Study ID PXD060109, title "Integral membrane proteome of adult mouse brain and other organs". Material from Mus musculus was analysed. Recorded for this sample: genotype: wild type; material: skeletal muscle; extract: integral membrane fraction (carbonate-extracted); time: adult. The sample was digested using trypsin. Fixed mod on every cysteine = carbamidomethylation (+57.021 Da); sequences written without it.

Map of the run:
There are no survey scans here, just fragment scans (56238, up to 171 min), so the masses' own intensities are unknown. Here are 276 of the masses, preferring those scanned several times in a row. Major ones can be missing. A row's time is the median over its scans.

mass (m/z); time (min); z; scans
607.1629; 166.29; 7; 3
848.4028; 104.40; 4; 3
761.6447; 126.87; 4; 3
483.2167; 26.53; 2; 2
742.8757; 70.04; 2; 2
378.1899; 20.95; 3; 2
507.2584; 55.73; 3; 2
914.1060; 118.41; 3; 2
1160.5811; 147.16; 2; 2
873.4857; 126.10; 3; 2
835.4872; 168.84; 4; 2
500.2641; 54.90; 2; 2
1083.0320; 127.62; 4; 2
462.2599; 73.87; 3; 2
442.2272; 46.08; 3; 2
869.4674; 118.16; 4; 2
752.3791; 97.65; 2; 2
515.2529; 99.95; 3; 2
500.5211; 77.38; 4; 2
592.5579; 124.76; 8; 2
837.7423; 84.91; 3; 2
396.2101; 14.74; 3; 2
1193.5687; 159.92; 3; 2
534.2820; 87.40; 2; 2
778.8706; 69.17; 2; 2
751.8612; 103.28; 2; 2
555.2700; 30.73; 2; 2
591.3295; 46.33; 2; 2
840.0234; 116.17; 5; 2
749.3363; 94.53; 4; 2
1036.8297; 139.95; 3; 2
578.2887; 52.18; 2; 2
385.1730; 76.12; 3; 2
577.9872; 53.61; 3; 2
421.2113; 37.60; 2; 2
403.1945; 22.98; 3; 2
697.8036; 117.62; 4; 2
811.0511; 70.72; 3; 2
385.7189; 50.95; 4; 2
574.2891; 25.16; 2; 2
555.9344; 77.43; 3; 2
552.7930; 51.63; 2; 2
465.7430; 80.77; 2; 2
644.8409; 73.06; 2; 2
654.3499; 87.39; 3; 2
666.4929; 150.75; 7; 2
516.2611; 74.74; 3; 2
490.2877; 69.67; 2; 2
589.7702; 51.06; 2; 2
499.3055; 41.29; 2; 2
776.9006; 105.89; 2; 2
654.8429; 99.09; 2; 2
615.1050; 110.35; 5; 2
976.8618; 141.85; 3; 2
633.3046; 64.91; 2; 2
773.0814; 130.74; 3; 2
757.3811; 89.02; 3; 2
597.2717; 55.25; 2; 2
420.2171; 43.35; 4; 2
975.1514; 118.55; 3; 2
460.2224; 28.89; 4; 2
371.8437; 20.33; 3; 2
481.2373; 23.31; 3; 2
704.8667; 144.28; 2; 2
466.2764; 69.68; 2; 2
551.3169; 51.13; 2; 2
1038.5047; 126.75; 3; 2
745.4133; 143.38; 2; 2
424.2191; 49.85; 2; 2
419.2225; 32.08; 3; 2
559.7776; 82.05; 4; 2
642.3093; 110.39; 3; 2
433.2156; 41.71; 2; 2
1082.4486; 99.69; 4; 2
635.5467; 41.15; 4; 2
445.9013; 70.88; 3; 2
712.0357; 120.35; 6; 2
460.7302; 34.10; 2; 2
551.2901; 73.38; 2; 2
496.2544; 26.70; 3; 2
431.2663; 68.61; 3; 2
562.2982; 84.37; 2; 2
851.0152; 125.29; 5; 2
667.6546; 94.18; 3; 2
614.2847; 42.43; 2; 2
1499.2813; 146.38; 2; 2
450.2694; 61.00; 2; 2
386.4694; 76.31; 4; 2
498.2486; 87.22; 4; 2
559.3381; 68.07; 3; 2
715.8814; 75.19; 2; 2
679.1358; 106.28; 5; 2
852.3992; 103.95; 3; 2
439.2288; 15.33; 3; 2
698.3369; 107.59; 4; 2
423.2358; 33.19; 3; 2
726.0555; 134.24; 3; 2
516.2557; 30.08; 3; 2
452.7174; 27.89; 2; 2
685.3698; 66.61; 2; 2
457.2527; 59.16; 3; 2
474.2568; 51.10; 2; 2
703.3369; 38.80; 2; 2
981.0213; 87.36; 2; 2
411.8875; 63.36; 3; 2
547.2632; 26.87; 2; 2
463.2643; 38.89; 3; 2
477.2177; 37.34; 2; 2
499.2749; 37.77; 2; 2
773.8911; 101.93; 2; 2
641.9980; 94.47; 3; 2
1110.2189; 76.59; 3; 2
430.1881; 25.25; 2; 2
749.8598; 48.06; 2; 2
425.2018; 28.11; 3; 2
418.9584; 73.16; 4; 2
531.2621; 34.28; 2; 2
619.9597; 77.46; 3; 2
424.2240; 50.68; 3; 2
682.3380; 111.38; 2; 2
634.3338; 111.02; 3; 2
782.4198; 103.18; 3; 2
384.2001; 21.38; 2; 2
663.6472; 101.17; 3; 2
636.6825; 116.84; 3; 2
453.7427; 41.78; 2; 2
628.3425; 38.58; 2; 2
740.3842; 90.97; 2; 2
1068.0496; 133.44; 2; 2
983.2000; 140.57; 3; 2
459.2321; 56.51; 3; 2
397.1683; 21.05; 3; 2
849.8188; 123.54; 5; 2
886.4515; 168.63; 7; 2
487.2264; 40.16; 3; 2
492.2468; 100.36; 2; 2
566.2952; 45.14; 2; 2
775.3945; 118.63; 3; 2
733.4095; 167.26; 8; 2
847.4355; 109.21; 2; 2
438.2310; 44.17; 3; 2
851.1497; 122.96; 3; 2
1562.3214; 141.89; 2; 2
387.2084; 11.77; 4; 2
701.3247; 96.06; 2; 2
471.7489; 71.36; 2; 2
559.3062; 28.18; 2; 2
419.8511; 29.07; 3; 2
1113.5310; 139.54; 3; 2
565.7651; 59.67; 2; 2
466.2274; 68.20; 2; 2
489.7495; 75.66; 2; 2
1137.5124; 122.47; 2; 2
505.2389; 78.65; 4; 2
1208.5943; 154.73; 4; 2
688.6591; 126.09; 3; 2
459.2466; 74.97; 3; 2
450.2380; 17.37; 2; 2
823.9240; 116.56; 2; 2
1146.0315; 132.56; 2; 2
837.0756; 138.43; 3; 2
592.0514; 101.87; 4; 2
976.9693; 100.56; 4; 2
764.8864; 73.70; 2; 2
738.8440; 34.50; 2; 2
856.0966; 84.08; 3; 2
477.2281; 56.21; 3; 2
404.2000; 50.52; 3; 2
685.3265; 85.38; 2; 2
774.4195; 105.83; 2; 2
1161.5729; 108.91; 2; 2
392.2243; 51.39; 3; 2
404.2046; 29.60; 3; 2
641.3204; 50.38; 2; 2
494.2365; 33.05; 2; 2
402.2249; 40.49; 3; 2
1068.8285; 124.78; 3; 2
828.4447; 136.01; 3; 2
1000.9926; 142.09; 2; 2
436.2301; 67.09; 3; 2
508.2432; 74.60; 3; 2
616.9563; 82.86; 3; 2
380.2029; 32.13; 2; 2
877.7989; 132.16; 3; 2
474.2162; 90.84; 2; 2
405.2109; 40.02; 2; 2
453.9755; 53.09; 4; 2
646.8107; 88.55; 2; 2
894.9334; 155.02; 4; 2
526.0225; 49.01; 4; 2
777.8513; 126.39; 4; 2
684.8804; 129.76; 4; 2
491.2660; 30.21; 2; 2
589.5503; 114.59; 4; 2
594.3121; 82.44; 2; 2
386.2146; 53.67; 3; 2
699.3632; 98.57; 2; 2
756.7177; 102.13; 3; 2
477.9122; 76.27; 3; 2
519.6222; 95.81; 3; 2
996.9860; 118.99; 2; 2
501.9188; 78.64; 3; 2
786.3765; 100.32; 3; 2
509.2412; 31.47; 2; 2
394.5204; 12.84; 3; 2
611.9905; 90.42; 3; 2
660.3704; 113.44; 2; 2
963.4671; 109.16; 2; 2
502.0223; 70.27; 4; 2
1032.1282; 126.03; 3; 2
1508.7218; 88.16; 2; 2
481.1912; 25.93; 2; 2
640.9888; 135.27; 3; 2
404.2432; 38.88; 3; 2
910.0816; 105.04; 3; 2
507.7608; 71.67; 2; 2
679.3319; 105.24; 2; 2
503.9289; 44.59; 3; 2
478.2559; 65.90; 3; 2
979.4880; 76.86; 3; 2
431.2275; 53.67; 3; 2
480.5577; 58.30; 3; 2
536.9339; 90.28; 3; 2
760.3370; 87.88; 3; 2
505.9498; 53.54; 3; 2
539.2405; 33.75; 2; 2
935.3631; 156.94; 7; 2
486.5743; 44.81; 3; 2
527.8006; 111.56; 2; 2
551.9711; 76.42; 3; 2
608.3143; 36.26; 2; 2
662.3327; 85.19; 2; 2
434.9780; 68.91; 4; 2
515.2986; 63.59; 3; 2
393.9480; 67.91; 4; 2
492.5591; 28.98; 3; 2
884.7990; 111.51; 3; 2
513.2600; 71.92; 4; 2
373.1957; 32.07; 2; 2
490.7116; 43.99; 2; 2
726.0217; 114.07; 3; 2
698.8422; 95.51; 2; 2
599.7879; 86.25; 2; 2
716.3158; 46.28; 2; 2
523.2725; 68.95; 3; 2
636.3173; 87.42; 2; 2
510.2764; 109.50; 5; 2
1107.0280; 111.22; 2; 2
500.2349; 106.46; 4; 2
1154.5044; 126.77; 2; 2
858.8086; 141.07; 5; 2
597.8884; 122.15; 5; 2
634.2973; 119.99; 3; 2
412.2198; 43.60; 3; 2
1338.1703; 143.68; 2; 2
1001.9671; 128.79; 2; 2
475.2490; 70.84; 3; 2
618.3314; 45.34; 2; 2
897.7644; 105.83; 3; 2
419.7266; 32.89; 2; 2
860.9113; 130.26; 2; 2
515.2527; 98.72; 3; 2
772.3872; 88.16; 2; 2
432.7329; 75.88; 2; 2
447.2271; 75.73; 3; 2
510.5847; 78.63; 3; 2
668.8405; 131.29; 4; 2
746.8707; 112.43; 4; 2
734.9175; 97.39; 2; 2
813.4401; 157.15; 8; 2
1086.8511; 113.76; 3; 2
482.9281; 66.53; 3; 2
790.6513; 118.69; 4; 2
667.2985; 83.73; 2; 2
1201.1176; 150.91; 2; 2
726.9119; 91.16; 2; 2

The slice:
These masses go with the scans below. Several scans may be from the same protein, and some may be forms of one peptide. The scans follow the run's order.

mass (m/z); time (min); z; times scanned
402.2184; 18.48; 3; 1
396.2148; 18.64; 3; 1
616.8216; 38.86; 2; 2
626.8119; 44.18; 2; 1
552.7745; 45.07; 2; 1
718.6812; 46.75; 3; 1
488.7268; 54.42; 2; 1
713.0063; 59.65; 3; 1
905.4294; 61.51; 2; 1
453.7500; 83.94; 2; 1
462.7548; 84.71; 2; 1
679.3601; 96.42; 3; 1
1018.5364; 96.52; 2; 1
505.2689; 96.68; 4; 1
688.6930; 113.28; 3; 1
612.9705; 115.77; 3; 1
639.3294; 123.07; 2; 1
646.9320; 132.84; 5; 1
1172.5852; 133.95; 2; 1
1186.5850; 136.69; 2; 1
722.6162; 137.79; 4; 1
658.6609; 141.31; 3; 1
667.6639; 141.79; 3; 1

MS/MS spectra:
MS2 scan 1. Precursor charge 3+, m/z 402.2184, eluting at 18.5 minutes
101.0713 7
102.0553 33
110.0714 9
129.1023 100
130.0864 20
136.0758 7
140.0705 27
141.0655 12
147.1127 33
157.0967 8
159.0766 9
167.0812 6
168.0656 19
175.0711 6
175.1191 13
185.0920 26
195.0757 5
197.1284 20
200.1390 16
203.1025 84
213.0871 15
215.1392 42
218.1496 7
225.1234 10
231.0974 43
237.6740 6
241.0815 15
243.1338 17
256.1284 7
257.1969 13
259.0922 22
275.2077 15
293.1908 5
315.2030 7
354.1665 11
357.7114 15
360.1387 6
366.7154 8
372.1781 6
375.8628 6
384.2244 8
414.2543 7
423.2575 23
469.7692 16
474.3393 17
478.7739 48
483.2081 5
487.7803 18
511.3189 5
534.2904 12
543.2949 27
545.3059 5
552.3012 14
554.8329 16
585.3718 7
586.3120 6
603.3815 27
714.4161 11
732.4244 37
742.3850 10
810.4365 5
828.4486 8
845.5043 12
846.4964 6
Explained peaks:
147.1127: y(1) +K
275.2077: y(2) +K
474.3393: y(4) +AK
237.6740: y(4)^2+
603.3815: y(5) +E
732.4244: y(6) +E
366.7154: y(6)^2+
845.5043: y(7) +L
423.2575: y(7)^2+
487.7803: y(8)^2+ +E
552.3012: y(9)^2+ +E
231.0974: b(2) +TE
360.1387: b(3) +E
129.1023: y(1)-H2O
130.0864: y(1)-NH3
257.1969: y(2)-H2O
585.3718: y(5)-H2O
293.1908: y(5)-H2O^2+
714.4161: y(6)-H2O
357.7114: y(6)-H2O^2+
414.2543: y(7)-H2O^2+
478.7739: y(8)-H2O^2+
543.2949: y(9)-H2O^2+
213.0871: b(2)-H2O
203.1025: a(2)
200.1390: AK internal
215.1392: EL-CO internal
225.1234: EL-H2O internal
241.0815: EE-H2O internal
243.1338: EL internal
259.0922: EE internal
354.1665: EEL-H2O internal
372.1781: EEL internal
102.0553: immonium E
Proposed sequence: TEELEEAKKK 0.99
Protein: Myosin-4 (Myh4, Q5SX39) (or a close relative)

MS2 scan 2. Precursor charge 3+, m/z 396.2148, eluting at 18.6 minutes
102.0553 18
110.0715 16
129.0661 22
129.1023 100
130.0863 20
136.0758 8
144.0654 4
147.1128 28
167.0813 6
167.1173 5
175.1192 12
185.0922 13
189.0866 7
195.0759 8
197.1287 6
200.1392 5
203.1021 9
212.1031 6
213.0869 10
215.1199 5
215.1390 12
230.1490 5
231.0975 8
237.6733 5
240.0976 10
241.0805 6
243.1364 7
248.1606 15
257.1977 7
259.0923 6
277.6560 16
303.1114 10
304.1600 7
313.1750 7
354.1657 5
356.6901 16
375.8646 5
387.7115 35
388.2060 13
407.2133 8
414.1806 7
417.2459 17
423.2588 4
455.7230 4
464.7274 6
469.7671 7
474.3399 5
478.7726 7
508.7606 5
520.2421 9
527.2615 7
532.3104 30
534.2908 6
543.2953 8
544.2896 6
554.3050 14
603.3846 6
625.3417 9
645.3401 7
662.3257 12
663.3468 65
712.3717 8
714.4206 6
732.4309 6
Relative to scan 1, the neutral mass is about 18.01 Da lighter. The peaks in common include scan 1's b(2), y(1), y(4), y(4)^2+, y(5), y(6) and y(7)^2+. Moved by the same mass, divided by the ion's charge: that scan's y(8)^2+ to 478.7726, y(9)^2+ to 543.2953.
Explained peaks:
147.1128: y(1) +K
474.3399: y(4) +AKK
237.6733: y(4)^2+
603.3846: y(5) +E
732.4309: y(6) +E
423.2588: y(7)^2+ +L
478.7726: y(8)^2+ +E[Dehydrated]
543.2953: y(9)^2+ +E
231.0975: b(2) +TE
129.1023: y(1)-H2O
130.0863: y(1)-NH3
257.1977: y(2)-H2O
714.4206: y(6)-H2O
469.7671: y(8)-H2O^2+
534.2908: y(9)-H2O^2+
213.0869: b(2)-H2O
203.1021: a(2)
102.0553: immonium E
Proposed sequence: TEE[Dehydrated]LEEAKKK 0.75; or TE[Dehydrated]ELEEAKKK 0.10
The peaks do not settle the modification site.
Protein: Myosin-4 (Myh4, Q5SX39) (or a close relative)

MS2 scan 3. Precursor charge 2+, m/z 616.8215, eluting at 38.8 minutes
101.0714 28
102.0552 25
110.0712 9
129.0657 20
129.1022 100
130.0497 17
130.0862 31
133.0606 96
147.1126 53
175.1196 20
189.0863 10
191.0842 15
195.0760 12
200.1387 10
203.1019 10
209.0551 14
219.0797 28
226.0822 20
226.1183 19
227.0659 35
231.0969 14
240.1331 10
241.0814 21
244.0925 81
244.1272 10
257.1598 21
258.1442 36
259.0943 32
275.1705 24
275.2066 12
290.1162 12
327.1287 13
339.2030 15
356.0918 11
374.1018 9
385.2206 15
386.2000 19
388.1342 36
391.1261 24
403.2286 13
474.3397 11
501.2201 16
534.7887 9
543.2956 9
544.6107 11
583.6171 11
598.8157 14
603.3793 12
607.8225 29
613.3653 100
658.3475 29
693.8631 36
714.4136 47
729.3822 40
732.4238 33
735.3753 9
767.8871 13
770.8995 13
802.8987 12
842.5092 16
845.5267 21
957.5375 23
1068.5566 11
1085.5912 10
Compared with scan 1, this peptide measures about 28.00 Da heavier. The peaks in common include that scan's y(1), y(2), y(4), y(5) and y(6). Moved by the same mass: that scan's b(2) to 259.0943, b(3) to 388.1342.
Explained peaks:
147.1126: y(1) +K
275.2066: y(2) +K
474.3397: y(4) +AK
603.3793: y(5) +E
732.4238: y(6) +E
130.0497: b(1) +[Formyl]-T
259.0943: b(2) +E
388.1342: b(3) +E
501.2201: b(4) +L
129.1022: y(1)-H2O
130.0862: y(1)-NH3
714.4136: y(6)-H2O
1085.5912: y(9)-H2O
543.2956: y(9)-H2O^2+
241.0814: b(2)-H2O
102.0552: a(1)
231.0969: a(2)
Proposed sequence: [Formyl]-TEELEEAKKK 0.90
Protein: Myosin-4 (Myh4, Q5SX39) (or a close relative)

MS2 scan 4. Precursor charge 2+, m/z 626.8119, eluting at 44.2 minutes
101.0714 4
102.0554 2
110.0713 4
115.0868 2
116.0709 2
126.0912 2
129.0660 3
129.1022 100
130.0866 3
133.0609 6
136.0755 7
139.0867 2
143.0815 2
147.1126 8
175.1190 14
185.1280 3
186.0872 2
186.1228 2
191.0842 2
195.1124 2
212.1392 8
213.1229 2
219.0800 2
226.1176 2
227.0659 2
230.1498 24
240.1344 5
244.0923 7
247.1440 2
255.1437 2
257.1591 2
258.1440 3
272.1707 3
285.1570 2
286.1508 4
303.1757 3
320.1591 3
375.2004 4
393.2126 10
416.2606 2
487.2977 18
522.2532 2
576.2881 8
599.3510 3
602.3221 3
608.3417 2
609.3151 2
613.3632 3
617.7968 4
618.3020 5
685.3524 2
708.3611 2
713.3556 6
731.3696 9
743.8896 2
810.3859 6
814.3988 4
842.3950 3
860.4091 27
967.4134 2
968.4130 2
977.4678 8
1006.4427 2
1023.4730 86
Explained peaks:
175.1190: y(1) +R
303.1757: y(2) +Q
416.2606: y(3) +I
487.2977: y(4) +A
602.3221: y(5) +D
731.3696: y(6) +T[Formyl]
860.4091: y(7) +E
1023.4730: y(8) +Y
576.2881: y(9)^2+ +K
230.1498: b(2) +TK
393.2126: b(3) +Y
522.2532: b(4) +E
286.1508: y(2)-NH3
713.3556: y(6)-H2O
842.3950: y(7)-H2O
1006.4427: y(8)-NH3
212.1392: b(2)-H2O
213.1229: b(2)-NH3
375.2004: b(3)-H2O
618.3020: precursor-NH3^2+
185.1280: AI internal
101.0714: immonium Q
102.0554: immonium E
136.0755: immonium Y
Proposed sequence: TKYET[Formyl]DAIQR 0.90
Protein: Myosin-4 (Myh4, Q5SX39) (or a close relative)

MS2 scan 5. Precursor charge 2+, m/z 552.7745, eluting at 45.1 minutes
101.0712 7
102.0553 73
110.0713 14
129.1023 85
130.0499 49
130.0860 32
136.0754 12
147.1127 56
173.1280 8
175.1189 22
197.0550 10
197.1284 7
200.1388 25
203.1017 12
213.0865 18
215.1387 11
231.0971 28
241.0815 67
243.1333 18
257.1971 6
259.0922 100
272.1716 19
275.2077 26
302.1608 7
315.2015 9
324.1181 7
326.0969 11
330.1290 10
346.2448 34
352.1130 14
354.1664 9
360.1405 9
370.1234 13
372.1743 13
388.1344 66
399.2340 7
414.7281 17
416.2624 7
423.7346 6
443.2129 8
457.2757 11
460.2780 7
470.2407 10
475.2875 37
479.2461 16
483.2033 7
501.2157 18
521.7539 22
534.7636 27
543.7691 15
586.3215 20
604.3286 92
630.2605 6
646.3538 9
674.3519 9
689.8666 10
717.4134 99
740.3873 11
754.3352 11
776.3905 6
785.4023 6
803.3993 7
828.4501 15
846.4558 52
Compared with scan 3, this peptide measures about 128.09 Da lighter. The peaks in common include that scan's b(1), b(2), b(3), b(4), y(1) and y(2). Shifted by that mass: scan 3's y(4) to 346.2448 (y(3) here), y(5) to 475.2875 (y(4) here), y(6) to 604.3286 (y(5) here).
Explained peaks:
147.1127: y(1) +K
275.2077: y(2) +K
346.2448: y(3) +A
475.2875: y(4) +E
604.3286: y(5) +E
717.4134: y(6) +L
846.4558: y(7) +E
423.7346: y(7)^2+
130.0499: b(1) +[Formyl]-T
259.0922: b(2) +E
388.1344: b(3) +E
501.2157: b(4) +L
630.2605: b(5) +E
129.1023: y(1)-H2O
130.0860: y(1)-NH3
257.1971: y(2)-H2O
457.2757: y(4)-H2O
586.3215: y(5)-H2O
828.4501: y(7)-H2O
414.7281: y(7)-H2O^2+
479.2461: y(8)-H2O^2+
241.0815: b(2)-H2O
370.1234: b(3)-H2O
483.2033: b(4)-H2O
102.0553: a(1)
231.0971: a(2)
360.1405: a(3)
543.7691: precursor-H2O^2+
200.1388: AK internal
215.1387: EL-CO internal
243.1333: EL internal
330.1290: EEA internal
354.1664: EEL-H2O internal
372.1743: EEL internal
443.2129: LEEA internal
Proposed sequence: [Formyl]-TEELEEAKK 0.85
Protein: Myosin-4 (Myh4, Q5SX39) (or a close relative)

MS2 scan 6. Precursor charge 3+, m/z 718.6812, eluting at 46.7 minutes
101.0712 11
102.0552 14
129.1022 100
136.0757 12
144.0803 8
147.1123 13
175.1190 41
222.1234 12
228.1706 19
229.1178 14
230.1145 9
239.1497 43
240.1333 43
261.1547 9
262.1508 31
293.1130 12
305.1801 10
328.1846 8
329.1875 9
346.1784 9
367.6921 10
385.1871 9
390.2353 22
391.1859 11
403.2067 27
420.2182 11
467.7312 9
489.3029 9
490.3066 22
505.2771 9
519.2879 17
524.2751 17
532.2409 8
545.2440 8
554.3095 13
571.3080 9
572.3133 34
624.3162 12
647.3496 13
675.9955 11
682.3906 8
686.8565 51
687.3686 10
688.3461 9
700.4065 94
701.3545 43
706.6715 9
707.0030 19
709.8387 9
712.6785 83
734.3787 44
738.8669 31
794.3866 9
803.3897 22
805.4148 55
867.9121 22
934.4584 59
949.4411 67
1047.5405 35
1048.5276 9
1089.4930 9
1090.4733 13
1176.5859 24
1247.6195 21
Explained peaks:
175.1190: y(1) +R
262.1508: y(2) +S
519.2879: y(4) +KE
647.3496: y(5) +Q
734.3787: y(6) +S
367.6921: y(6)^2+
805.4148: y(7) +A
403.2067: y(7)^2+
934.4584: y(8) +E
467.7312: y(8)^2+
1047.5405: y(9) +L
524.2751: y(9)^2+
1176.5859: y(10) +E
1247.6195: y(11) +A
624.3162: y(11)^2+
688.3461: y(12)^2+ +Q
738.8669: y(13)^2+ +T
803.3897: y(14)^2+ +E
867.9121: y(15)^2+ +E
949.4411: y(16)^2+ +Y
675.9955: y(17)^3+ +K
794.3866: y(14)-H2O^2+
239.1497: b(2)-H2O
240.1333: b(2)-NH3
532.2409: b(4)-NH3
1089.4930: b(9)-H2O
1090.4733: b(9)-NH3
545.2440: b(9)-H2O^2+
101.0712: a(1)
712.6785: precursor-H2O^3+
230.1145: TQ internal
293.1130: YE internal
102.0552: immonium E
136.0757: immonium Y
Proposed sequence: QKYEETQAELEASQKESR 0.99
Protein: Myosin-4 (Myh4, Q5SX39)

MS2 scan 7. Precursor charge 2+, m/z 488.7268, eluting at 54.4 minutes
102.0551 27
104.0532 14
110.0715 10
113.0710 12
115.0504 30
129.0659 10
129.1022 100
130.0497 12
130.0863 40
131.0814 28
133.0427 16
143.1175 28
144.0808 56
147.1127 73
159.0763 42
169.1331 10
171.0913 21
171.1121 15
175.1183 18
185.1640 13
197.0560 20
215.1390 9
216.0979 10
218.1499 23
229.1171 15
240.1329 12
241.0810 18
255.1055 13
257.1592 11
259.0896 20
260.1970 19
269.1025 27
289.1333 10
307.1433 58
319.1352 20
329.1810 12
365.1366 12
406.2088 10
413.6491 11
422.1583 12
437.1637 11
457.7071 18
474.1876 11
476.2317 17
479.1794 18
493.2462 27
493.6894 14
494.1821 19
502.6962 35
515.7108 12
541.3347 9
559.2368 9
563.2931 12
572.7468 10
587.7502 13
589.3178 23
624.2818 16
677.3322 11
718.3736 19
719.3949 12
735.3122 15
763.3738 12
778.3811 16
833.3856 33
Against scan 5, the neutral mass is about 128.10 Da lighter. Recurring here: that scan's b(1), b(2) and y(1). Moved by the same mass: that scan's y(3) to 218.1499 (y(2) here), y(5) to 476.2317 (y(4) here), y(6) to 589.3178 (y(5) here).
Explained peaks:
147.1127: y(1) +K
218.1499: y(2) +A
476.2317: y(4) +EE
589.3178: y(5) +L
130.0497: b(1) +[Formyl]-T
259.0896: b(2) +E
129.1022: y(1)-H2O
130.0863: y(1)-NH3
329.1810: y(3)-H2O
241.0810: b(2)-H2O
102.0551: a(1)
Proposed sequence: [Formyl]-TEELEEAK 0.80; or T[Formyl]EELEEAK 0.05
The peaks do not settle the modification site.
Protein: Myosin-4 (Myh4, Q5SX39) (or a close relative)

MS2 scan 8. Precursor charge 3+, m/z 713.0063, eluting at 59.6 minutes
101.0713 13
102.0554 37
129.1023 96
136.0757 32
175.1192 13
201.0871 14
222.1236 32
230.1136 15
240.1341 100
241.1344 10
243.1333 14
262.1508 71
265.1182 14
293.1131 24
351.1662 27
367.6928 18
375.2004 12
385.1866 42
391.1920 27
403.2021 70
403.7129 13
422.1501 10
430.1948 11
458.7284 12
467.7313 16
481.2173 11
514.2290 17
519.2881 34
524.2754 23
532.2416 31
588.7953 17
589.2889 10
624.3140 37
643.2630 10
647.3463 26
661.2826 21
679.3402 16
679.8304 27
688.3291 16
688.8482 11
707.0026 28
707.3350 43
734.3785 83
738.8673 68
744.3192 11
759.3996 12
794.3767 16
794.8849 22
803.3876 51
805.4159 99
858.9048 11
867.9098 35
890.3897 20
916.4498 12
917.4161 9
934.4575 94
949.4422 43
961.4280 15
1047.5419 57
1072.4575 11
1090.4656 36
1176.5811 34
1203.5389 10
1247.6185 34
Relative to scan 6, the neutral mass is about 17.02 Da lighter. The peaks in common include scan 6's y(9)^2+, y(10), y(11), y(11)^2+, y(13)^2+, y(14)^2+, y(15)^2+ and y(16)^2+.
Explained peaks:
175.1192: y(1) +R
262.1508: y(2) +S
391.1920: y(3) +E
519.2881: y(4) +K
647.3463: y(5) +Q
734.3785: y(6) +S
367.6928: y(6)^2+
805.4159: y(7) +A
934.4575: y(8) +E
467.7313: y(8)^2+
1047.5419: y(9) +L
524.2754: y(9)^2+
1176.5811: y(10) +E
588.7953: y(10)^2+
1247.6185: y(11) +A
624.3140: y(11)^2+
738.8673: y(13)^2+ +TQ
803.3876: y(14)^2+ +E
867.9098: y(15)^2+ +E
949.4422: y(16)^2+ +Y
240.1341: b(2) +[Gln->pyro-Glu]-QK
532.2416: b(4) +YE
661.2826: b(5) +E
890.3897: b(7) +TQ
961.4280: b(8) +A
481.2173: b(8)^2+
1090.4656: b(9) +E
916.4498: y(8)-H2O
458.7284: y(8)-H2O^2+
679.3402: y(12)-H2O^2+
679.8304: y(12)-NH3^2+
794.3767: y(14)-H2O^2+
858.9048: y(15)-H2O^2+
222.1236: b(2)-H2O
385.1866: b(3)-H2O
514.2290: b(4)-H2O
744.3192: b(6)-H2O
1072.4575: b(9)-H2O
375.2004: a(3)
707.0026: precursor-H2O^3+
707.3350: precursor-NH3^3+
201.0871: AE internal
230.1136: TQ internal
243.1333: EL internal
265.1182: YE-CO internal
293.1131: YE internal
430.1948: ETQA internal
101.0713: immonium Q
102.0554: immonium E
136.0757: immonium Y
794.8849: y(14)-H2O^2+ M+1
Proposed sequence: [Gln->pyro-Glu]-QKYEETQAELEASQKESR 0.99
Protein: Myosin-4 (Myh4, Q5SX39)

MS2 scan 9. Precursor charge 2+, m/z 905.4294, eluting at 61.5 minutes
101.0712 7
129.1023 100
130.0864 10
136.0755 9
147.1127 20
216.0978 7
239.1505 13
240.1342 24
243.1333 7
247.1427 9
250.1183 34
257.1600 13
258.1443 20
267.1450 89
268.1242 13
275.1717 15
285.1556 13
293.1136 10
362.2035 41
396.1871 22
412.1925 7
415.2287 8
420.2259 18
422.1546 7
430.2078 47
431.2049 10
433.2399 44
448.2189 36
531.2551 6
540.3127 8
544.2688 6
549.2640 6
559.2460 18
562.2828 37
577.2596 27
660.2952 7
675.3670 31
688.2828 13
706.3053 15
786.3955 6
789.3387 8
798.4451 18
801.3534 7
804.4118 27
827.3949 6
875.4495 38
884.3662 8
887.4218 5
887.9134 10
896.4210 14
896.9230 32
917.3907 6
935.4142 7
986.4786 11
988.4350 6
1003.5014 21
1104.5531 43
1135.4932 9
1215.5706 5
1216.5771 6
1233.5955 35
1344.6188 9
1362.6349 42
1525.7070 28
Explained peaks:
147.1127: y(1) +K
275.1717: y(2) +Q
362.2035: y(3) +S
433.2399: y(4) +A
562.2828: y(5) +E
675.3670: y(6) +L
804.4118: y(7) +E
875.4495: y(8) +A
1003.5014: y(9) +Q
1104.5531: y(10) +T
1233.5955: y(11) +E
1362.6349: y(12) +E
1525.7070: y(13) +Y
827.3949: y(14)^2+ +K
285.1556: b(2) +[Formyl]-QK
448.2189: b(3) +Y
577.2596: b(4) +E
706.3053: b(5) +E
935.4142: b(7) +TQ
1135.4932: b(9) +AE
129.1023: y(1)-H2O
130.0864: y(1)-NH3
258.1443: y(2)-NH3
415.2287: y(4)-H2O
544.2688: y(5)-H2O
786.3955: y(7)-H2O
986.4786: y(9)-NH3
1216.5771: y(11)-NH3
1344.6188: y(12)-H2O
267.1450: b(2)-H2O
430.2078: b(3)-H2O
559.2460: b(4)-H2O
789.3387: b(6)-H2O
917.3907: b(7)-H2O
988.4350: b(8)-H2O
257.1600: a(2)
420.2259: a(3)
549.2640: a(4)
896.4210: precursor-H2O^2+
896.9230: precursor-NH3^2+
216.0978: SQ internal
243.1333: EL internal
293.1136: YE internal
422.1546: YEE internal
101.0712: immonium Q
136.0755: immonium Y
Proposed sequence: [Formyl]-QKYEETQAELEASQK 0.50; or QK[Formyl]YEETQAELEASQK 0.40
The peaks do not settle the modification site.
Protein: Myosin-4 (Myh4, Q5SX39)

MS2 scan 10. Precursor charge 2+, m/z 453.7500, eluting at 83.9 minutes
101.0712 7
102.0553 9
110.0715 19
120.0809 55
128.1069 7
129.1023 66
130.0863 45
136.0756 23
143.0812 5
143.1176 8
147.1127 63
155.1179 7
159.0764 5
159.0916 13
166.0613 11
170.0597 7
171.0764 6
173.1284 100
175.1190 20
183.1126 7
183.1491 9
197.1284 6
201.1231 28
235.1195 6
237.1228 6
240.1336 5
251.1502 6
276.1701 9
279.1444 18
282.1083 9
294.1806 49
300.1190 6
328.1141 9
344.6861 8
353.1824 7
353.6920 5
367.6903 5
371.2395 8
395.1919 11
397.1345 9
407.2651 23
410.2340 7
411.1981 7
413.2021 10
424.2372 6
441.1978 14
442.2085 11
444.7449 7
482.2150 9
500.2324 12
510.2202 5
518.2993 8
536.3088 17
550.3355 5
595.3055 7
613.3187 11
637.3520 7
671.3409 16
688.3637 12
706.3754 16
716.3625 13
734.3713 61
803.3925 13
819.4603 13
Explained peaks:
147.1127: y(1) +K
294.1806: y(2) +F
407.2651: y(3) +L
536.3088: y(4) +E
637.3520: y(5) +T
706.3754: y(6) +S[Dehydrated]
353.6920: y(6)^2+
819.4603: y(7) +L
410.2340: y(7)^2+
201.1231: b(2) +SL
500.2324: b(5) +S[Dehydrated]TE
613.3187: b(6) +L
129.1023: y(1)-H2O
130.0863: y(1)-NH3
276.1701: y(2)-H2O
518.2993: y(4)-H2O
688.3637: y(6)-H2O
344.6861: y(6)-H2O^2+
183.1126: b(2)-H2O
353.1824: b(4)-H2O
595.3055: b(6)-H2O
173.1284: a(2)
444.7449: precursor-H2O^2+
143.0812: S[Dehydrated]T-CO internal
171.0764: S[Dehydrated]T internal
282.1083: S[Dehydrated]TE-H2O internal
300.1190: S[Dehydrated]TE internal
413.2021: LS[Dehydrated]TE internal
102.0553: immonium E
120.0809: immonium F
Proposed sequence: SLS[Dehydrated]TELFK 0.40; or SLS[Dehydrated]TEIFK 0.40
The I/L forms fit the peaks equally well.
Protein: Myosin-4 (Myh4, Q5SX39) (or a close relative)

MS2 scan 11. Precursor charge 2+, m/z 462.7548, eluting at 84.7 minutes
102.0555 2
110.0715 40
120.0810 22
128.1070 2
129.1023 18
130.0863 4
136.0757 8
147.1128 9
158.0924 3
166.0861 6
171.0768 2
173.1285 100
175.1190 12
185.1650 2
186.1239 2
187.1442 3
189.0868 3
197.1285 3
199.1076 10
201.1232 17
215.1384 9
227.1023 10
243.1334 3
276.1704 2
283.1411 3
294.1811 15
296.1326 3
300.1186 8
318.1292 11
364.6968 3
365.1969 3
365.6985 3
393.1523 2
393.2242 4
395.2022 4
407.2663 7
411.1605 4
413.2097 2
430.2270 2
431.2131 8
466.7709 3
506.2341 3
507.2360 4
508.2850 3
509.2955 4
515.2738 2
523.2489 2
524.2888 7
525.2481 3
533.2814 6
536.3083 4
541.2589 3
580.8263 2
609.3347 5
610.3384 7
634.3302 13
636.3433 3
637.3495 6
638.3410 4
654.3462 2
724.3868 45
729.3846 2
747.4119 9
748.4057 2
Explained peaks:
147.1128: y(1) +K
294.1811: y(2) +F
407.2663: y(3) +L
536.3083: y(4) +E
637.3495: y(5) +T
724.3868: y(6) +S
201.1232: b(2) +SL
129.1023: y(1)-H2O
130.0863: y(1)-NH3
276.1704: y(2)-H2O
173.1285: a(2)
171.0768: ST-H2O internal
189.0868: ST internal
215.1384: EL-CO internal
243.1334: EL internal
300.1186: STE-H2O internal
318.1292: STE internal
431.2131: LSTE internal
102.0555: immonium E
120.0810: immonium F
Proposed sequence: SLSTELFK 0.50; or SLSTEIFK 0.50
The I/L forms fit the peaks equally well.
Protein: Myosin-4 (Myh4, Q5SX39) (or a close relative)

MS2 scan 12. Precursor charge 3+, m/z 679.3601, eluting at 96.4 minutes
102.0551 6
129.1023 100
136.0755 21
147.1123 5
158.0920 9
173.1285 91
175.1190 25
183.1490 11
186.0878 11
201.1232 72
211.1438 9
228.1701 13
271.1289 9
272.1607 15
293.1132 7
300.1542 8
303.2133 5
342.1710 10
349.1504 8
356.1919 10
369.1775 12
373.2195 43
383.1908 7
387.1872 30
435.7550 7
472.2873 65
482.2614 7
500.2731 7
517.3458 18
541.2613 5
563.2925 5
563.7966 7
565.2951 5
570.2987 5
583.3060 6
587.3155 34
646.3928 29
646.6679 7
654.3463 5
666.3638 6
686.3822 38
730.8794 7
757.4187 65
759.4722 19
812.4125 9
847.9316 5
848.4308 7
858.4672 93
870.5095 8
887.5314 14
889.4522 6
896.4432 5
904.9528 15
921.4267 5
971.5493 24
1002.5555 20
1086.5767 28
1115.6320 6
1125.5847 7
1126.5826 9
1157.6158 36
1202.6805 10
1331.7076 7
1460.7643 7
Explained peaks:
175.1190: y(1) +R
303.2133: y(2) +K
517.3458: y(4) +TL
646.3928: y(5) +E
759.4722: y(6) +L
887.5314: y(7) +Q
1002.5555: y(8) +D
1115.6320: y(9) +L
1202.6805: y(10) +S
1331.7076: y(11) +E
666.3638: y(11)^2+
1460.7643: y(12) +E
730.8794: y(12)^2+
812.4125: y(13)^2+ +Y
847.9316: y(14)^2+ +A
904.9528: y(15)^2+ +N
228.1701: b(2) +VK
921.4267: b(8)
158.0920: y(1)-NH3
870.5095: y(7)-NH3
435.7550: y(7)-NH3^2+
896.4432: y(15)-NH3^2+
211.1438: b(2)-NH3
349.1504: NAY internal
102.0551: immonium E
136.0755: immonium Y
848.4308: y(14)^2+ M+1
Proposed sequence: VKNAYEESLDQLETLKR 0.99
Protein: Myosin-4 (Myh4, Q5SX39)
Likely co-fragmented peptide: SLADLTAVDVPTR (2+, m/z 679.37): b(2) 201.1232, b(3) 272.1607, y(3) 373.2195, b(4) 387.1872, y(4) 472.2873, b(5) 500.2731, y(5) 587.3155, y(6) 686.3822, y(7) 757.4187, y(8) 858.4672, y(9) 971.5493, y(10) 1086.5767, y(11) 1157.6158

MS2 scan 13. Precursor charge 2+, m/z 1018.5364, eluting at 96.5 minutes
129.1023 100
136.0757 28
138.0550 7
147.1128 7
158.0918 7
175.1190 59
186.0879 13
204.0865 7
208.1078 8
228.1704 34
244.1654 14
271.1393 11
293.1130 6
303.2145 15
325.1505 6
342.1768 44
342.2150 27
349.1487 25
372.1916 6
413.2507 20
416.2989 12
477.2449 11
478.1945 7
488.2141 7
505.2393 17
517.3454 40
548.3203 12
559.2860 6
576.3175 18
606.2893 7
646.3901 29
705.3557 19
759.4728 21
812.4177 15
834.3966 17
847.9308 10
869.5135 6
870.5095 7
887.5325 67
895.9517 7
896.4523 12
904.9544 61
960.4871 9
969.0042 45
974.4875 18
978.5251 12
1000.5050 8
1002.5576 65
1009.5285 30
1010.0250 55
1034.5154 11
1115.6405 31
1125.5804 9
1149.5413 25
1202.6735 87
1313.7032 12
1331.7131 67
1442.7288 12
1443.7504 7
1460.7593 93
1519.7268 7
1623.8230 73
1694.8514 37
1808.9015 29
The same neutral mass as scan 12, at another charge and at about the same time. The peaks in common include scan 12's y(8), y(9), y(10), y(11), y(12), y(13)^2+, y(14)^2+ and y(15)^2+.
Explained peaks:
175.1190: y(1) +R
303.2145: y(2) +K
416.2989: y(3) +L
517.3454: y(4) +T
646.3901: y(5) +E
759.4728: y(6) +L
887.5325: y(7) +Q
1002.5576: y(8) +D
1115.6405: y(9) +L
1202.6735: y(10) +S
1331.7131: y(11) +E
1460.7593: y(12) +E
1623.8230: y(13) +Y
812.4177: y(13)^2+
1694.8514: y(14) +A
847.9308: y(14)^2+
1808.9015: y(15) +N
904.9544: y(15)^2+
969.0042: y(16)^2+ +K
228.1704: b(2) +VK
342.2150: b(3) +N
413.2507: b(4) +A
576.3175: b(5) +Y
705.3557: b(6) +E
834.3966: b(7) +E
1034.5154: b(9) +SL
1149.5413: b(10) +D
1519.7268: b(13) +QLE
158.0918: y(1)-NH3
869.5135: y(7)-H2O
870.5095: y(7)-NH3
1313.7032: y(11)-H2O
895.9517: y(15)-H2O^2+
960.4871: y(16)-NH3^2+
559.2860: b(5)-NH3
548.3203: a(5)
1009.5285: precursor-H2O^2+
1010.0250: precursor-NH3^2+
186.0879: NA internal
293.1130: YE internal
349.1487: NAY internal
477.2449: KNAY internal
478.1945: NAYE internal
136.0757: immonium Y
896.4523: y(15)-H2O^2+ M+1
Proposed sequence: VKNAYEESLDQLETLKR 0.99
Protein: Myosin-4 (Myh4, Q5SX39)

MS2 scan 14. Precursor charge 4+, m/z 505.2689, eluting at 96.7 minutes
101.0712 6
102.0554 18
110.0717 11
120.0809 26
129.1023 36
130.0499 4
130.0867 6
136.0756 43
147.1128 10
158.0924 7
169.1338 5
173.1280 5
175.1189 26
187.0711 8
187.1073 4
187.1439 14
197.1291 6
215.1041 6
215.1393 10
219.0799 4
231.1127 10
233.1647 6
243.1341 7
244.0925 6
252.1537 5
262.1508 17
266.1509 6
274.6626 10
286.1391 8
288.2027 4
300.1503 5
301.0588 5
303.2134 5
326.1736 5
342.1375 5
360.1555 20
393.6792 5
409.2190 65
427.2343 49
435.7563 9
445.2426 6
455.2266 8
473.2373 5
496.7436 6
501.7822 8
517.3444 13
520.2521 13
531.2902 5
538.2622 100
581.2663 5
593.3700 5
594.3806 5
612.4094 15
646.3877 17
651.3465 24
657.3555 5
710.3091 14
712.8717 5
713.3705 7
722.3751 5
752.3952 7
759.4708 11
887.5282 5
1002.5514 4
Explained peaks:
175.1189: y(1) +R
303.2134: y(2) +K
517.3444: y(4) +TL
646.3877: y(5) +E
759.4708: y(6) +L
887.5282: y(7) +Q
1002.5514: y(8) +D
501.7822: y(8)^2+
657.3555: y(11)^2+ +ES[Dehydrated]L
158.0924: y(1)-NH3
435.7563: y(7)-NH3^2+
712.8717: y(12)-H2O^2+
713.3705: y(12)-NH3^2+
101.0712: immonium Q
102.0554: immonium E
136.0756: immonium Y
Proposed sequence: VKNAYEES[Dehydrated]LDQLETLKR 0.45; or VKNAYEE[Dehydrated]SLDQLETLKR 0.40
The peaks do not settle the modification site.
Protein: Myosin-4 (Myh4, Q5SX39)

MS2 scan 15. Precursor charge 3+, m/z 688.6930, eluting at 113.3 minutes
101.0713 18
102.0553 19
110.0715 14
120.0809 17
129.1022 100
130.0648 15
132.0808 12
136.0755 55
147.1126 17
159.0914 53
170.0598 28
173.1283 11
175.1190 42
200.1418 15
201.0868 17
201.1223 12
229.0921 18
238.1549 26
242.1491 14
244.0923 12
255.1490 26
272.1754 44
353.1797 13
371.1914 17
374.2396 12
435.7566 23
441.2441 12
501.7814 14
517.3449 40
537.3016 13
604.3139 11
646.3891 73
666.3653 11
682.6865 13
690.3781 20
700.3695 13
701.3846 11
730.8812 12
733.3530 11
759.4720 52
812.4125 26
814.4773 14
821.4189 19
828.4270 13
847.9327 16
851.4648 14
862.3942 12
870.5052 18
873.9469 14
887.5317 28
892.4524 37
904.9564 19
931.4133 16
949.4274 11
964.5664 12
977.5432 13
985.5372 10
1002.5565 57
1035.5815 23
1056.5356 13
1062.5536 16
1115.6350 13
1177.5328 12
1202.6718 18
Compared with scan 12, this peptide measures about 28.00 Da heavier. The peaks in common include that scan's y(8), y(9), y(10), y(11)^2+, y(12)^2+, y(13)^2+, y(14)^2+ and y(15)^2+. Moved by the same mass: that scan's b(8) to 949.4274.
Explained peaks:
175.1190: y(1) +R
517.3449: y(4) +TLK
646.3891: y(5) +E
759.4720: y(6) +L
887.5317: y(7) +Q
1002.5565: y(8) +D
501.7814: y(8)^2+
1115.6350: y(9) +L
1202.6718: y(10) +S
666.3653: y(11)^2+ +E
730.8812: y(12)^2+ +E
812.4125: y(13)^2+ +Y
847.9327: y(14)^2+ +A
904.9564: y(15)^2+ +N
441.2441: b(4)
604.3139: b(5) +Y
733.3530: b(6) +E
862.3942: b(7) +E
949.4274: b(8) +S
1177.5328: b(10) +LD
200.1418: y(3)-NH3^2+
870.5052: y(7)-NH3
435.7566: y(7)-NH3^2+
985.5372: y(8)-NH3
238.1549: b(2)-H2O
353.1797: b(3)-NH3
931.4133: b(8)-H2O
682.6865: precursor-H2O^3+
173.1283: SL-CO internal
201.1223: SL internal
242.1491: QL internal
244.0923: DQ internal
371.1914: QLE internal
101.0713: immonium Q
102.0553: immonium E
136.0755: immonium Y
Proposed sequence: [Formyl]-VKNAYEESLDQLETLKR 0.85
Protein: Myosin-4 (Myh4, Q5SX39)

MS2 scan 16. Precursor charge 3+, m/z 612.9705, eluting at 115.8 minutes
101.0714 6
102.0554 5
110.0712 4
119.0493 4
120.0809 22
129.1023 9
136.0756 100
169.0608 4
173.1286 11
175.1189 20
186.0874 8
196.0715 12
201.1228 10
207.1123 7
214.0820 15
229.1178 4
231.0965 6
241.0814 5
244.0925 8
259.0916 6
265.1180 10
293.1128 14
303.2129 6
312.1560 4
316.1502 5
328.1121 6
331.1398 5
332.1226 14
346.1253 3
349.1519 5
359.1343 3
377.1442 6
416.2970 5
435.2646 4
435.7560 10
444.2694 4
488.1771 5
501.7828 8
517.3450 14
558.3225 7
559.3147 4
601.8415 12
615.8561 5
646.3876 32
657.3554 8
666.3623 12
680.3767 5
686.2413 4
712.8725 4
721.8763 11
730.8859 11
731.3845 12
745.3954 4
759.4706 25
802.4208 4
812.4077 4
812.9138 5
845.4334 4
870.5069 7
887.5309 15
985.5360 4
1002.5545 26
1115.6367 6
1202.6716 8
Compared with scan 15, this peptide measures about 227.17 Da lighter. Recurring here: scan 15's y(7), y(8), y(8)^2+, y(9), y(10), y(11)^2+, y(12)^2+ and y(13)^2+. Shifted by that mass: that scan's b(4) to 214.0820 (b(2) here), b(5) to 377.1442 (b(3) here).
Explained peaks:
175.1189: y(1) +R
303.2129: y(2) +K
416.2970: y(3) +L
517.3450: y(4) +T
646.3876: y(5) +E
759.4706: y(6) +L
887.5309: y(7) +Q
444.2694: y(7)^2+
1002.5545: y(8) +D
501.7828: y(8)^2+
1115.6367: y(9) +L
558.3225: y(9)^2+
1202.6716: y(10) +S
601.8415: y(10)^2+
666.3623: y(11)^2+ +E
730.8859: y(12)^2+ +E
812.4077: y(13)^2+ +Y
214.0820: b(2) +[Formyl]-NA
377.1442: b(3) +Y
870.5069: y(7)-NH3
435.2646: y(7)-H2O^2+
435.7560: y(7)-NH3^2+
985.5360: y(8)-NH3
657.3554: y(11)-H2O^2+
721.8763: y(12)-H2O^2+
196.0715: b(2)-H2O
359.1343: b(3)-H2O
488.1771: b(4)-H2O
186.0874: a(2)
349.1519: a(3)
173.1286: SL-CO internal
201.1228: SL internal
229.1178: LD internal
231.0965: ET internal
241.0814: EE-H2O internal
244.0925: DQ internal
259.0916: EE internal
265.1180: YE-CO internal
293.1128: YE internal
316.1502: SLD internal
328.1121: EES-H2O internal
346.1253: EES internal
101.0714: immonium Q
102.0554: immonium E
136.0756: immonium Y
731.3845: y(12)^2+ M+1
812.9138: y(13)^2+ M+1
Proposed sequence: [Formyl]-NAYEESLDQLETLKR 0.80
Protein: Myosin-4 (Myh4, Q5SX39) (or a close relative), if the peptide is right

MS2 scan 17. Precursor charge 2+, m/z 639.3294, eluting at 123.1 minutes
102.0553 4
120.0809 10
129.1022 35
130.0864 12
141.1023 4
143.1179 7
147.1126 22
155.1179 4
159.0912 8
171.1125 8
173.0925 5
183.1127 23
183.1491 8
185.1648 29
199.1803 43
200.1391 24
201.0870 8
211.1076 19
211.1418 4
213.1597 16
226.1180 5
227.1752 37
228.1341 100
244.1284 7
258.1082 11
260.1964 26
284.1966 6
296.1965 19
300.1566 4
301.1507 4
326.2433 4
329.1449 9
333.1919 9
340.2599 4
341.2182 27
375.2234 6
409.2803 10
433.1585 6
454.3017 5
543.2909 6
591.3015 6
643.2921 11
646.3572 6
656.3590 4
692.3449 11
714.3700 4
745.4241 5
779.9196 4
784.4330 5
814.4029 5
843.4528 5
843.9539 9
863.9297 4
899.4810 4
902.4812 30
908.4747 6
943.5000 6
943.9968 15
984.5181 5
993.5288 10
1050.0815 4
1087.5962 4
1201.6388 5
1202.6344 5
Explained peaks:
147.1126: y(1) +K
333.1919: y(2) +W
646.3572: y(5) +LAE
745.4241: y(6) +V
129.1022: y(1)-H2O
130.0864: y(1)-NH3
102.0553: immonium E
120.0809: immonium F
159.0912: immonium W
Proposed sequence: [Formyl]-NFDKVLAEWK 0.35
Protein: Myosin-4 (Myh4, Q5SX39) (or a close relative), if the peptide is right

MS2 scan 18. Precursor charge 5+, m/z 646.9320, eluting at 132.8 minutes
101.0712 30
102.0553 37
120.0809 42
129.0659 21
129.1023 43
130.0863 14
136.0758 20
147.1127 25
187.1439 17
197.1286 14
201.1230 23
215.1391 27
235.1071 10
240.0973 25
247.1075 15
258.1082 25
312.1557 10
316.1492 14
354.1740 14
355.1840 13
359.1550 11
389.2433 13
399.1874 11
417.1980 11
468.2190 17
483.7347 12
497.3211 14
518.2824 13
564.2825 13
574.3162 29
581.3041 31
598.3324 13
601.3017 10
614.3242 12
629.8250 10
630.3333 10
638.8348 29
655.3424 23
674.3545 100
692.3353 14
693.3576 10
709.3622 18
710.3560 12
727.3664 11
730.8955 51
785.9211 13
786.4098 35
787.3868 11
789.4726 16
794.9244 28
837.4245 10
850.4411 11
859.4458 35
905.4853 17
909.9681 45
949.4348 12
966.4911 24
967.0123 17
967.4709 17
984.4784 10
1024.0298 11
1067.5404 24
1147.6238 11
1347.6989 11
Explained peaks:
147.1127: y(1) +K
389.2433: y(3) +LE
518.2824: y(4) +E
655.3424: y(5) +H
905.4853: y(7) +HI
1147.6238: y(10) +GGK
574.3162: y(10)^2+
638.8348: y(11)^2+ +E
1347.6989: y(12) +A
674.3545: y(12)^2+
730.8955: y(13)^2+ +I
794.9244: y(14)^2+ +Q
859.4458: y(15)^2+ +E
909.9681: y(16)^2+ +T
1024.0298: y(18)^2+ +DL
1067.5404: y(19)^2+ +S
727.3664: b(6)
984.4784: b(8) +QE
129.1023: y(1)-H2O
130.0863: y(1)-NH3
629.8250: y(11)-H2O^2+
785.9211: y(14)-H2O^2+
786.4098: y(14)-NH3^2+
850.4411: y(15)-H2O^2+
354.1740: b(3)-H2O
468.2190: b(4)-H2O
235.1071: b(4)-NH3^2+
581.3041: b(5)-H2O
709.3622: b(6)-H2O
355.1840: b(6)-H2O^2+
837.4245: b(7)-H2O
483.7347: b(8)-H2O^2+
102.0553: a(1)
187.1439: LT-CO internal
197.1286: LT-H2O internal
201.1230: IS internal
215.1391: LT internal
240.0973: QE-H2O internal
258.1082: QE internal
316.1492: ISD internal
359.1550: TEQ internal
417.1980: SDLT internal
101.0712: immonium Q
Proposed sequence: ENKNLQQEISDLTEQIAEGGKHIHELEK 0.99
Protein: Myosin-4 (Myh4, Q5SX39) (or a close relative)

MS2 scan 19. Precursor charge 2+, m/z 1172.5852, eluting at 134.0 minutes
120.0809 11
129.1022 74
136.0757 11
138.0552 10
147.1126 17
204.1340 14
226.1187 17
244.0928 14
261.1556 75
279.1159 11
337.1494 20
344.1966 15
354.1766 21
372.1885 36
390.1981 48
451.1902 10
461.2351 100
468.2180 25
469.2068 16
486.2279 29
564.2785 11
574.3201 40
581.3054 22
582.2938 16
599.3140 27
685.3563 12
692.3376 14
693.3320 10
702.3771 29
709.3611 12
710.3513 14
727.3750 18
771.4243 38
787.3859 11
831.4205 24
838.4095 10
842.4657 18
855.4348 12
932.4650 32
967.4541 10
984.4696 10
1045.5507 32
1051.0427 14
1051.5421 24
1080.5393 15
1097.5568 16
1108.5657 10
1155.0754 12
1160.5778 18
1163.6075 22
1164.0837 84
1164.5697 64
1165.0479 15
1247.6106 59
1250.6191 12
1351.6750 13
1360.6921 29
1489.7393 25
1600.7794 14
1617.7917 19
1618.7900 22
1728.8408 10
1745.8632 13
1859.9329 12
Against scan 18, the neutral mass is about 886.47 Da lighter. The peaks in common include that scan's b(6), b(8) and y(1). Moved by the same mass: scan 18's y(10) to 261.1556 (y(3) here), y(12) to 461.2351 (y(5) here).
Explained peaks:
147.1126: y(1) +K
204.1340: y(2) +G
261.1556: y(3) +G
390.1981: y(4) +E
461.2351: y(5) +A
574.3201: y(6) +I
702.3771: y(7) +Q
831.4205: y(8) +E
932.4650: y(9) +T
1045.5507: y(10) +L
1160.5778: y(11) +D
1247.6106: y(12) +S
1360.6921: y(13) +I
1489.7393: y(14) +E
1617.7917: y(15) +Q
1745.8632: y(16) +Q
1051.0427: y(19)^2+ +KNL
244.0928: b(2) +EN
372.1885: b(3) +K
486.2279: b(4) +N
599.3140: b(5) +L
727.3750: b(6) +Q
855.4348: b(7) +Q
984.4696: b(8) +E
1097.5568: b(9) +I
129.1022: y(1)-H2O
685.3563: y(7)-NH3
1600.7794: y(15)-NH3
1728.8408: y(16)-NH3
354.1766: b(3)-H2O
468.2180: b(4)-H2O
469.2068: b(4)-NH3
581.3054: b(5)-H2O
582.2938: b(5)-NH3
709.3611: b(6)-H2O
710.3513: b(6)-NH3
838.4095: b(7)-NH3
967.4541: b(8)-NH3
1080.5393: b(9)-NH3
344.1966: a(3)
1051.5421: y(19)^2+ M+1
1618.7900: y(15) M+1
Proposed sequence: ENKNLQQEISDLTEQIAEGGK 0.99
Protein: Myosin-4 (Myh4, Q5SX39) (or a close relative)

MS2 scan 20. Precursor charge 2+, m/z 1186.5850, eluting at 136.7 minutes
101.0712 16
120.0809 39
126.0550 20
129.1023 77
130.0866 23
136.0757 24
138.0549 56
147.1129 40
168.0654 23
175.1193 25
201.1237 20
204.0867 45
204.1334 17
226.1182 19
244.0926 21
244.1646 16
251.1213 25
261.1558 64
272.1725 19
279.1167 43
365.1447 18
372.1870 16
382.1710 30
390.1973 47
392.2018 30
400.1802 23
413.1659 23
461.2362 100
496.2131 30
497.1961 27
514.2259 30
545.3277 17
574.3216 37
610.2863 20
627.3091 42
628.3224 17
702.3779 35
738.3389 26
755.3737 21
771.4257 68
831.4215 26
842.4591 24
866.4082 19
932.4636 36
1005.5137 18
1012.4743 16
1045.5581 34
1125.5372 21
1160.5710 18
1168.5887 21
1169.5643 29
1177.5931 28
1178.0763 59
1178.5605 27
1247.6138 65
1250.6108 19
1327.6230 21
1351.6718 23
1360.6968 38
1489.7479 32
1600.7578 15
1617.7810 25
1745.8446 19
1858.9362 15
Compared with scan 19, this peptide measures about 28.00 Da heavier. Recurring here: that scan's y(9), y(10), y(11), y(12), y(13), y(14), y(15) and y(16). Moved by the same mass: scan 19's b(3) to 400.1802, b(4) to 514.2259, b(5) to 627.3091, b(6) to 755.3737, b(8) to 1012.4743.
Explained peaks:
147.1129: y(1) +K
204.1334: y(2) +G
261.1558: y(3) +G
390.1973: y(4) +E
461.2362: y(5) +A
574.3216: y(6) +I
702.3779: y(7) +Q
831.4215: y(8) +E
932.4636: y(9) +T
1045.5581: y(10) +L
1160.5710: y(11) +D
1247.6138: y(12) +S
1360.6968: y(13) +I
1489.7479: y(14) +E
1617.7810: y(15) +Q
1745.8446: y(16) +Q
1858.9362: y(17) +L
244.0926: b(2) +EN
400.1802: b(3) +K[Formyl]
514.2259: b(4) +N
627.3091: b(5) +L
755.3737: b(6) +Q
1012.4743: b(8) +QE
1125.5372: b(9) +I
1327.6230: b(11) +SD
129.1023: y(1)-H2O
130.0866: y(1)-NH3
1600.7578: y(15)-NH3
382.1710: b(3)-H2O
496.2131: b(4)-H2O
497.1961: b(4)-NH3
610.2863: b(5)-NH3
738.3389: b(6)-NH3
866.4082: b(7)-NH3
372.1870: a(3)
1177.5931: precursor-H2O^2+
1178.0763: precursor-NH3^2+
201.1237: IS internal
101.0712: immonium Q
Proposed sequence: ENK[Formyl]NLQQEISDLTEQIAEGGK 0.50; or [Formyl]-ENKNLQQEISDLTEQIAEGGK 0.40
The peaks do not settle the modification site.
Protein: Myosin-4 (Myh4, Q5SX39) (or a close relative)

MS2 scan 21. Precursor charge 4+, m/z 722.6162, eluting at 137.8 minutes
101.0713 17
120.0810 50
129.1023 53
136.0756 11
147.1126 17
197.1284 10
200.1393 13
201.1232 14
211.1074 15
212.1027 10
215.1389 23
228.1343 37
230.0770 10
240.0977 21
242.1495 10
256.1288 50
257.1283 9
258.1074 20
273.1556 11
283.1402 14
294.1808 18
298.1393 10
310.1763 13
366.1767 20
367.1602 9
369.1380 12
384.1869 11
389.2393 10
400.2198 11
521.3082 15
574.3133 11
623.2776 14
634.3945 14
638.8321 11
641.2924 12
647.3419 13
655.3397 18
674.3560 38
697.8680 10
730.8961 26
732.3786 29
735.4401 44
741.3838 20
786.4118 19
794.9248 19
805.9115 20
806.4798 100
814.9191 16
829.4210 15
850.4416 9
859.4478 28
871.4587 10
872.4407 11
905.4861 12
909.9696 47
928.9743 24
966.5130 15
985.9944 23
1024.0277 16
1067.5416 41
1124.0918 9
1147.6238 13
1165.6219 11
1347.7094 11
Explained peaks: -
Proposed sequence: unassigned

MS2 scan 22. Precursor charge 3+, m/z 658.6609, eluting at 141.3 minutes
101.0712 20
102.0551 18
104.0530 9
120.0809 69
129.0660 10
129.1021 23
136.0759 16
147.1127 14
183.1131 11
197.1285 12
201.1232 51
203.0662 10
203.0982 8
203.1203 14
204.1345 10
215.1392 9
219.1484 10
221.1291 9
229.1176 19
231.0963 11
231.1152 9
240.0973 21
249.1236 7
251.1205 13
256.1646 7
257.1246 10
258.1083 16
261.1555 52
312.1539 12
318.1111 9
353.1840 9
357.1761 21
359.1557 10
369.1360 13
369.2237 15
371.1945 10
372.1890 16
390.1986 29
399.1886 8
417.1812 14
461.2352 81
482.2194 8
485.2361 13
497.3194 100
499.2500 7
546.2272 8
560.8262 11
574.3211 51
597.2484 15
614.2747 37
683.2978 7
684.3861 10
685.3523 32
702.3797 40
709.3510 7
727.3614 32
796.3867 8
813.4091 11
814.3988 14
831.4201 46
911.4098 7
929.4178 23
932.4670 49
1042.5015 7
Relative to scan 19, the neutral mass is about 370.19 Da lighter. Shared peaks include scan 19's y(2), y(3), y(4), y(5), y(6), y(7), y(8) and y(9). Shifted by that mass: that scan's b(5) to 229.1176 (b(2) here), b(6) to 357.1761 (b(3) here), b(7) to 485.2361 (b(4) here), b(8) to 614.2747 (b(5) here), b(9) to 727.3614 (b(6) here).
Explained peaks:
147.1127: y(1) +K
204.1345: y(2) +G
261.1555: y(3) +G
390.1986: y(4) +E
461.2352: y(5) +A
574.3211: y(6) +I
702.3797: y(7) +Q
831.4201: y(8) +E
932.4670: y(9) +T
229.1176: b(2) +N[Deamidated]L
357.1761: b(3) +Q
485.2361: b(4) +Q
614.2747: b(5) +E
727.3614: b(6) +I
814.3988: b(7) +S
929.4178: b(8) +D
1042.5015: b(9) +L
129.1021: y(1)-H2O
372.1890: y(4)-H2O
685.3523: y(7)-NH3
813.4091: y(8)-H2O
597.2484: b(5)-NH3
709.3510: b(6)-H2O
796.3867: b(7)-H2O
911.4098: b(8)-H2O
201.1232: a(2)
197.1285: LT-H2O internal
203.0662: SD internal
215.1392: LT internal
231.0963: TE internal
240.0973: QE-H2O internal
257.1246: QQ internal
258.1083: QE internal
353.1840: QEI-H2O internal
359.1557: TEQ internal
371.1945: QEI internal
499.2500: LQQE internal
101.0712: immonium Q
102.0551: immonium E
Proposed sequence: N[Deamidated]LQQEISDLTEQIAEGGK 0.99
Protein: Myosin-4 (Myh4, Q5SX39) (or a close relative)

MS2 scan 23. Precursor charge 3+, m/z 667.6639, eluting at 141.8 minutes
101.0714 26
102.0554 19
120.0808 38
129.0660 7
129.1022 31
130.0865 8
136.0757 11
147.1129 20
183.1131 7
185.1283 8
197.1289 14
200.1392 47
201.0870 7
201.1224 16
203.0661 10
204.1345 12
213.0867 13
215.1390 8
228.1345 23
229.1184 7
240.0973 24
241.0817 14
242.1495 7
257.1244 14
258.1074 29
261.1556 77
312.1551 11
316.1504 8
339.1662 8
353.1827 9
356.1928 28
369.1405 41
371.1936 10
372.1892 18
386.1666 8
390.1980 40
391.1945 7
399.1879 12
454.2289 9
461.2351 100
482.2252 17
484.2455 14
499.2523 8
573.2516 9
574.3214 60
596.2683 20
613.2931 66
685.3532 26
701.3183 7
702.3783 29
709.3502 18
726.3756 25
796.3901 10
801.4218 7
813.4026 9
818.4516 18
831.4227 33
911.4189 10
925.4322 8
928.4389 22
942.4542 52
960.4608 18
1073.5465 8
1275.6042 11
Compared with scan 22, the neutral mass is about 27.01 Da heavier. The peaks in common include that scan's y(1), y(2), y(3), y(4), y(5), y(6), y(7) and y(8).
Explained peaks:
147.1129: y(1) +K
204.1345: y(2) +G
261.1556: y(3) +G
390.1980: y(4) +E
461.2351: y(5) +A
574.3214: y(6) +I
702.3783: y(7) +Q
831.4227: y(8) +E
960.4608: y(9) +T[Formyl]
1073.5465: y(10) +L
1275.6042: y(12) +SD
228.1345: b(2) +NL
356.1928: b(3) +Q
484.2455: b(4) +Q
613.2931: b(5) +E
726.3756: b(6) +I
813.4026: b(7) +S
928.4389: b(8) +D
129.1022: y(1)-H2O
130.0865: y(1)-NH3
372.1892: y(4)-H2O
685.3532: y(7)-NH3
942.4542: y(9)-H2O
339.1662: b(3)-NH3
596.2683: b(5)-NH3
709.3502: b(6)-NH3
796.3901: b(7)-NH3
911.4189: b(8)-NH3
200.1392: a(2)
183.1131: IS-H2O internal
185.1283: IA internal
201.0870: AE internal
201.1224: IS internal
203.0661: SD internal
229.1184: DL internal
240.0973: QE-H2O internal
242.1495: LQ internal
257.1244: QQ internal
258.1074: QE internal
316.1504: ISD internal
353.1827: QEI-H2O internal
371.1936: QEI internal
386.1666: QQE internal
499.2523: LQQE internal
101.0714: immonium Q
102.0554: immonium E
Proposed sequence: NLQQEISDLT[Formyl]EQIAEGGK 0.90
Protein: Myosin-4 (Myh4, Q5SX39) (or a close relative)

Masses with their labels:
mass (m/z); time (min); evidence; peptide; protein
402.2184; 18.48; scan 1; TEELEEAKKK; Myh4 (or a close relative)
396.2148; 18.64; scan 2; TEE[Dehydrated]LEEAKKK (site uncertain); Myh4 (or a close relative)
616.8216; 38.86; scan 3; [Formyl]-TEELEEAKKK; Myh4 (or a close relative)
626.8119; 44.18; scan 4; TKYET[Formyl]DAIQR; Myh4 (or a close relative)
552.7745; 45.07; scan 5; [Formyl]-TEELEEAKK; Myh4 (or a close relative)
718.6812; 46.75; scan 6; QKYEETQAELEASQKESR; Myh4
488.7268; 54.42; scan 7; [Formyl]-TEELEEAK (site uncertain); Myh4 (or a close relative)
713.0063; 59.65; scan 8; [Gln->pyro-Glu]-QKYEETQAELEASQKESR; Myh4
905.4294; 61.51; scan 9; [Formyl]-QKYEETQAELEASQK (site uncertain); Myh4
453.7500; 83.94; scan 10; SLS[Dehydrated]TELFK (I or L uncertain); Myh4 (or a close relative)
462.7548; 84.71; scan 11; SLSTELFK (I or L uncertain); Myh4 (or a close relative)
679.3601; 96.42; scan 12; VKNAYEESLDQLETLKR; Myh4
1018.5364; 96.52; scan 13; VKNAYEESLDQLETLKR; Myh4
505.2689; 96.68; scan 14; VKNAYEES[Dehydrated]LDQLETLKR (site uncertain); Myh4
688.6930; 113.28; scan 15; [Formyl]-VKNAYEESLDQLETLKR; Myh4
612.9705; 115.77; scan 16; [Formyl]-NAYEESLDQLETLKR (uncertain); Myh4 (or a close relative), if the peptide is right
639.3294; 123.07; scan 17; [Formyl]-NFDKVLAEWK (only a guess); Myh4 (or a close relative), if the peptide is right
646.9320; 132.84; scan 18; ENKNLQQEISDLTEQIAEGGKHIHELEK; Myh4 (or a close relative)
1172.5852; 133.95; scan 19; ENKNLQQEISDLTEQIAEGGK; Myh4 (or a close relative)
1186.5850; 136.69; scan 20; ENK[Formyl]NLQQEISDLTEQIAEGGK (site uncertain); Myh4 (or a close relative)
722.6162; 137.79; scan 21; no label; -
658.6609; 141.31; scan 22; N[Deamidated]LQQEISDLTEQIAEGGK; Myh4 (or a close relative)
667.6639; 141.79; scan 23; NLQQEISDLT[Formyl]EQIAEGGK; Myh4 (or a close relative)

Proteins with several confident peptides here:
- Scans 1, 2, 3, 4, 5, 6, 7, 8, 9, 10, 11, 12, 13, 14, 15, 18, 19, 20, 22 and 23: 11 peptides of Myosin-4 (Myh4, Q5SX39). These scans cover residues 1377-1396 and 1462-1532 of its 1939 residues. 8 of the peptides could also come from a close relative. Scans 16 and 17 may belong here too.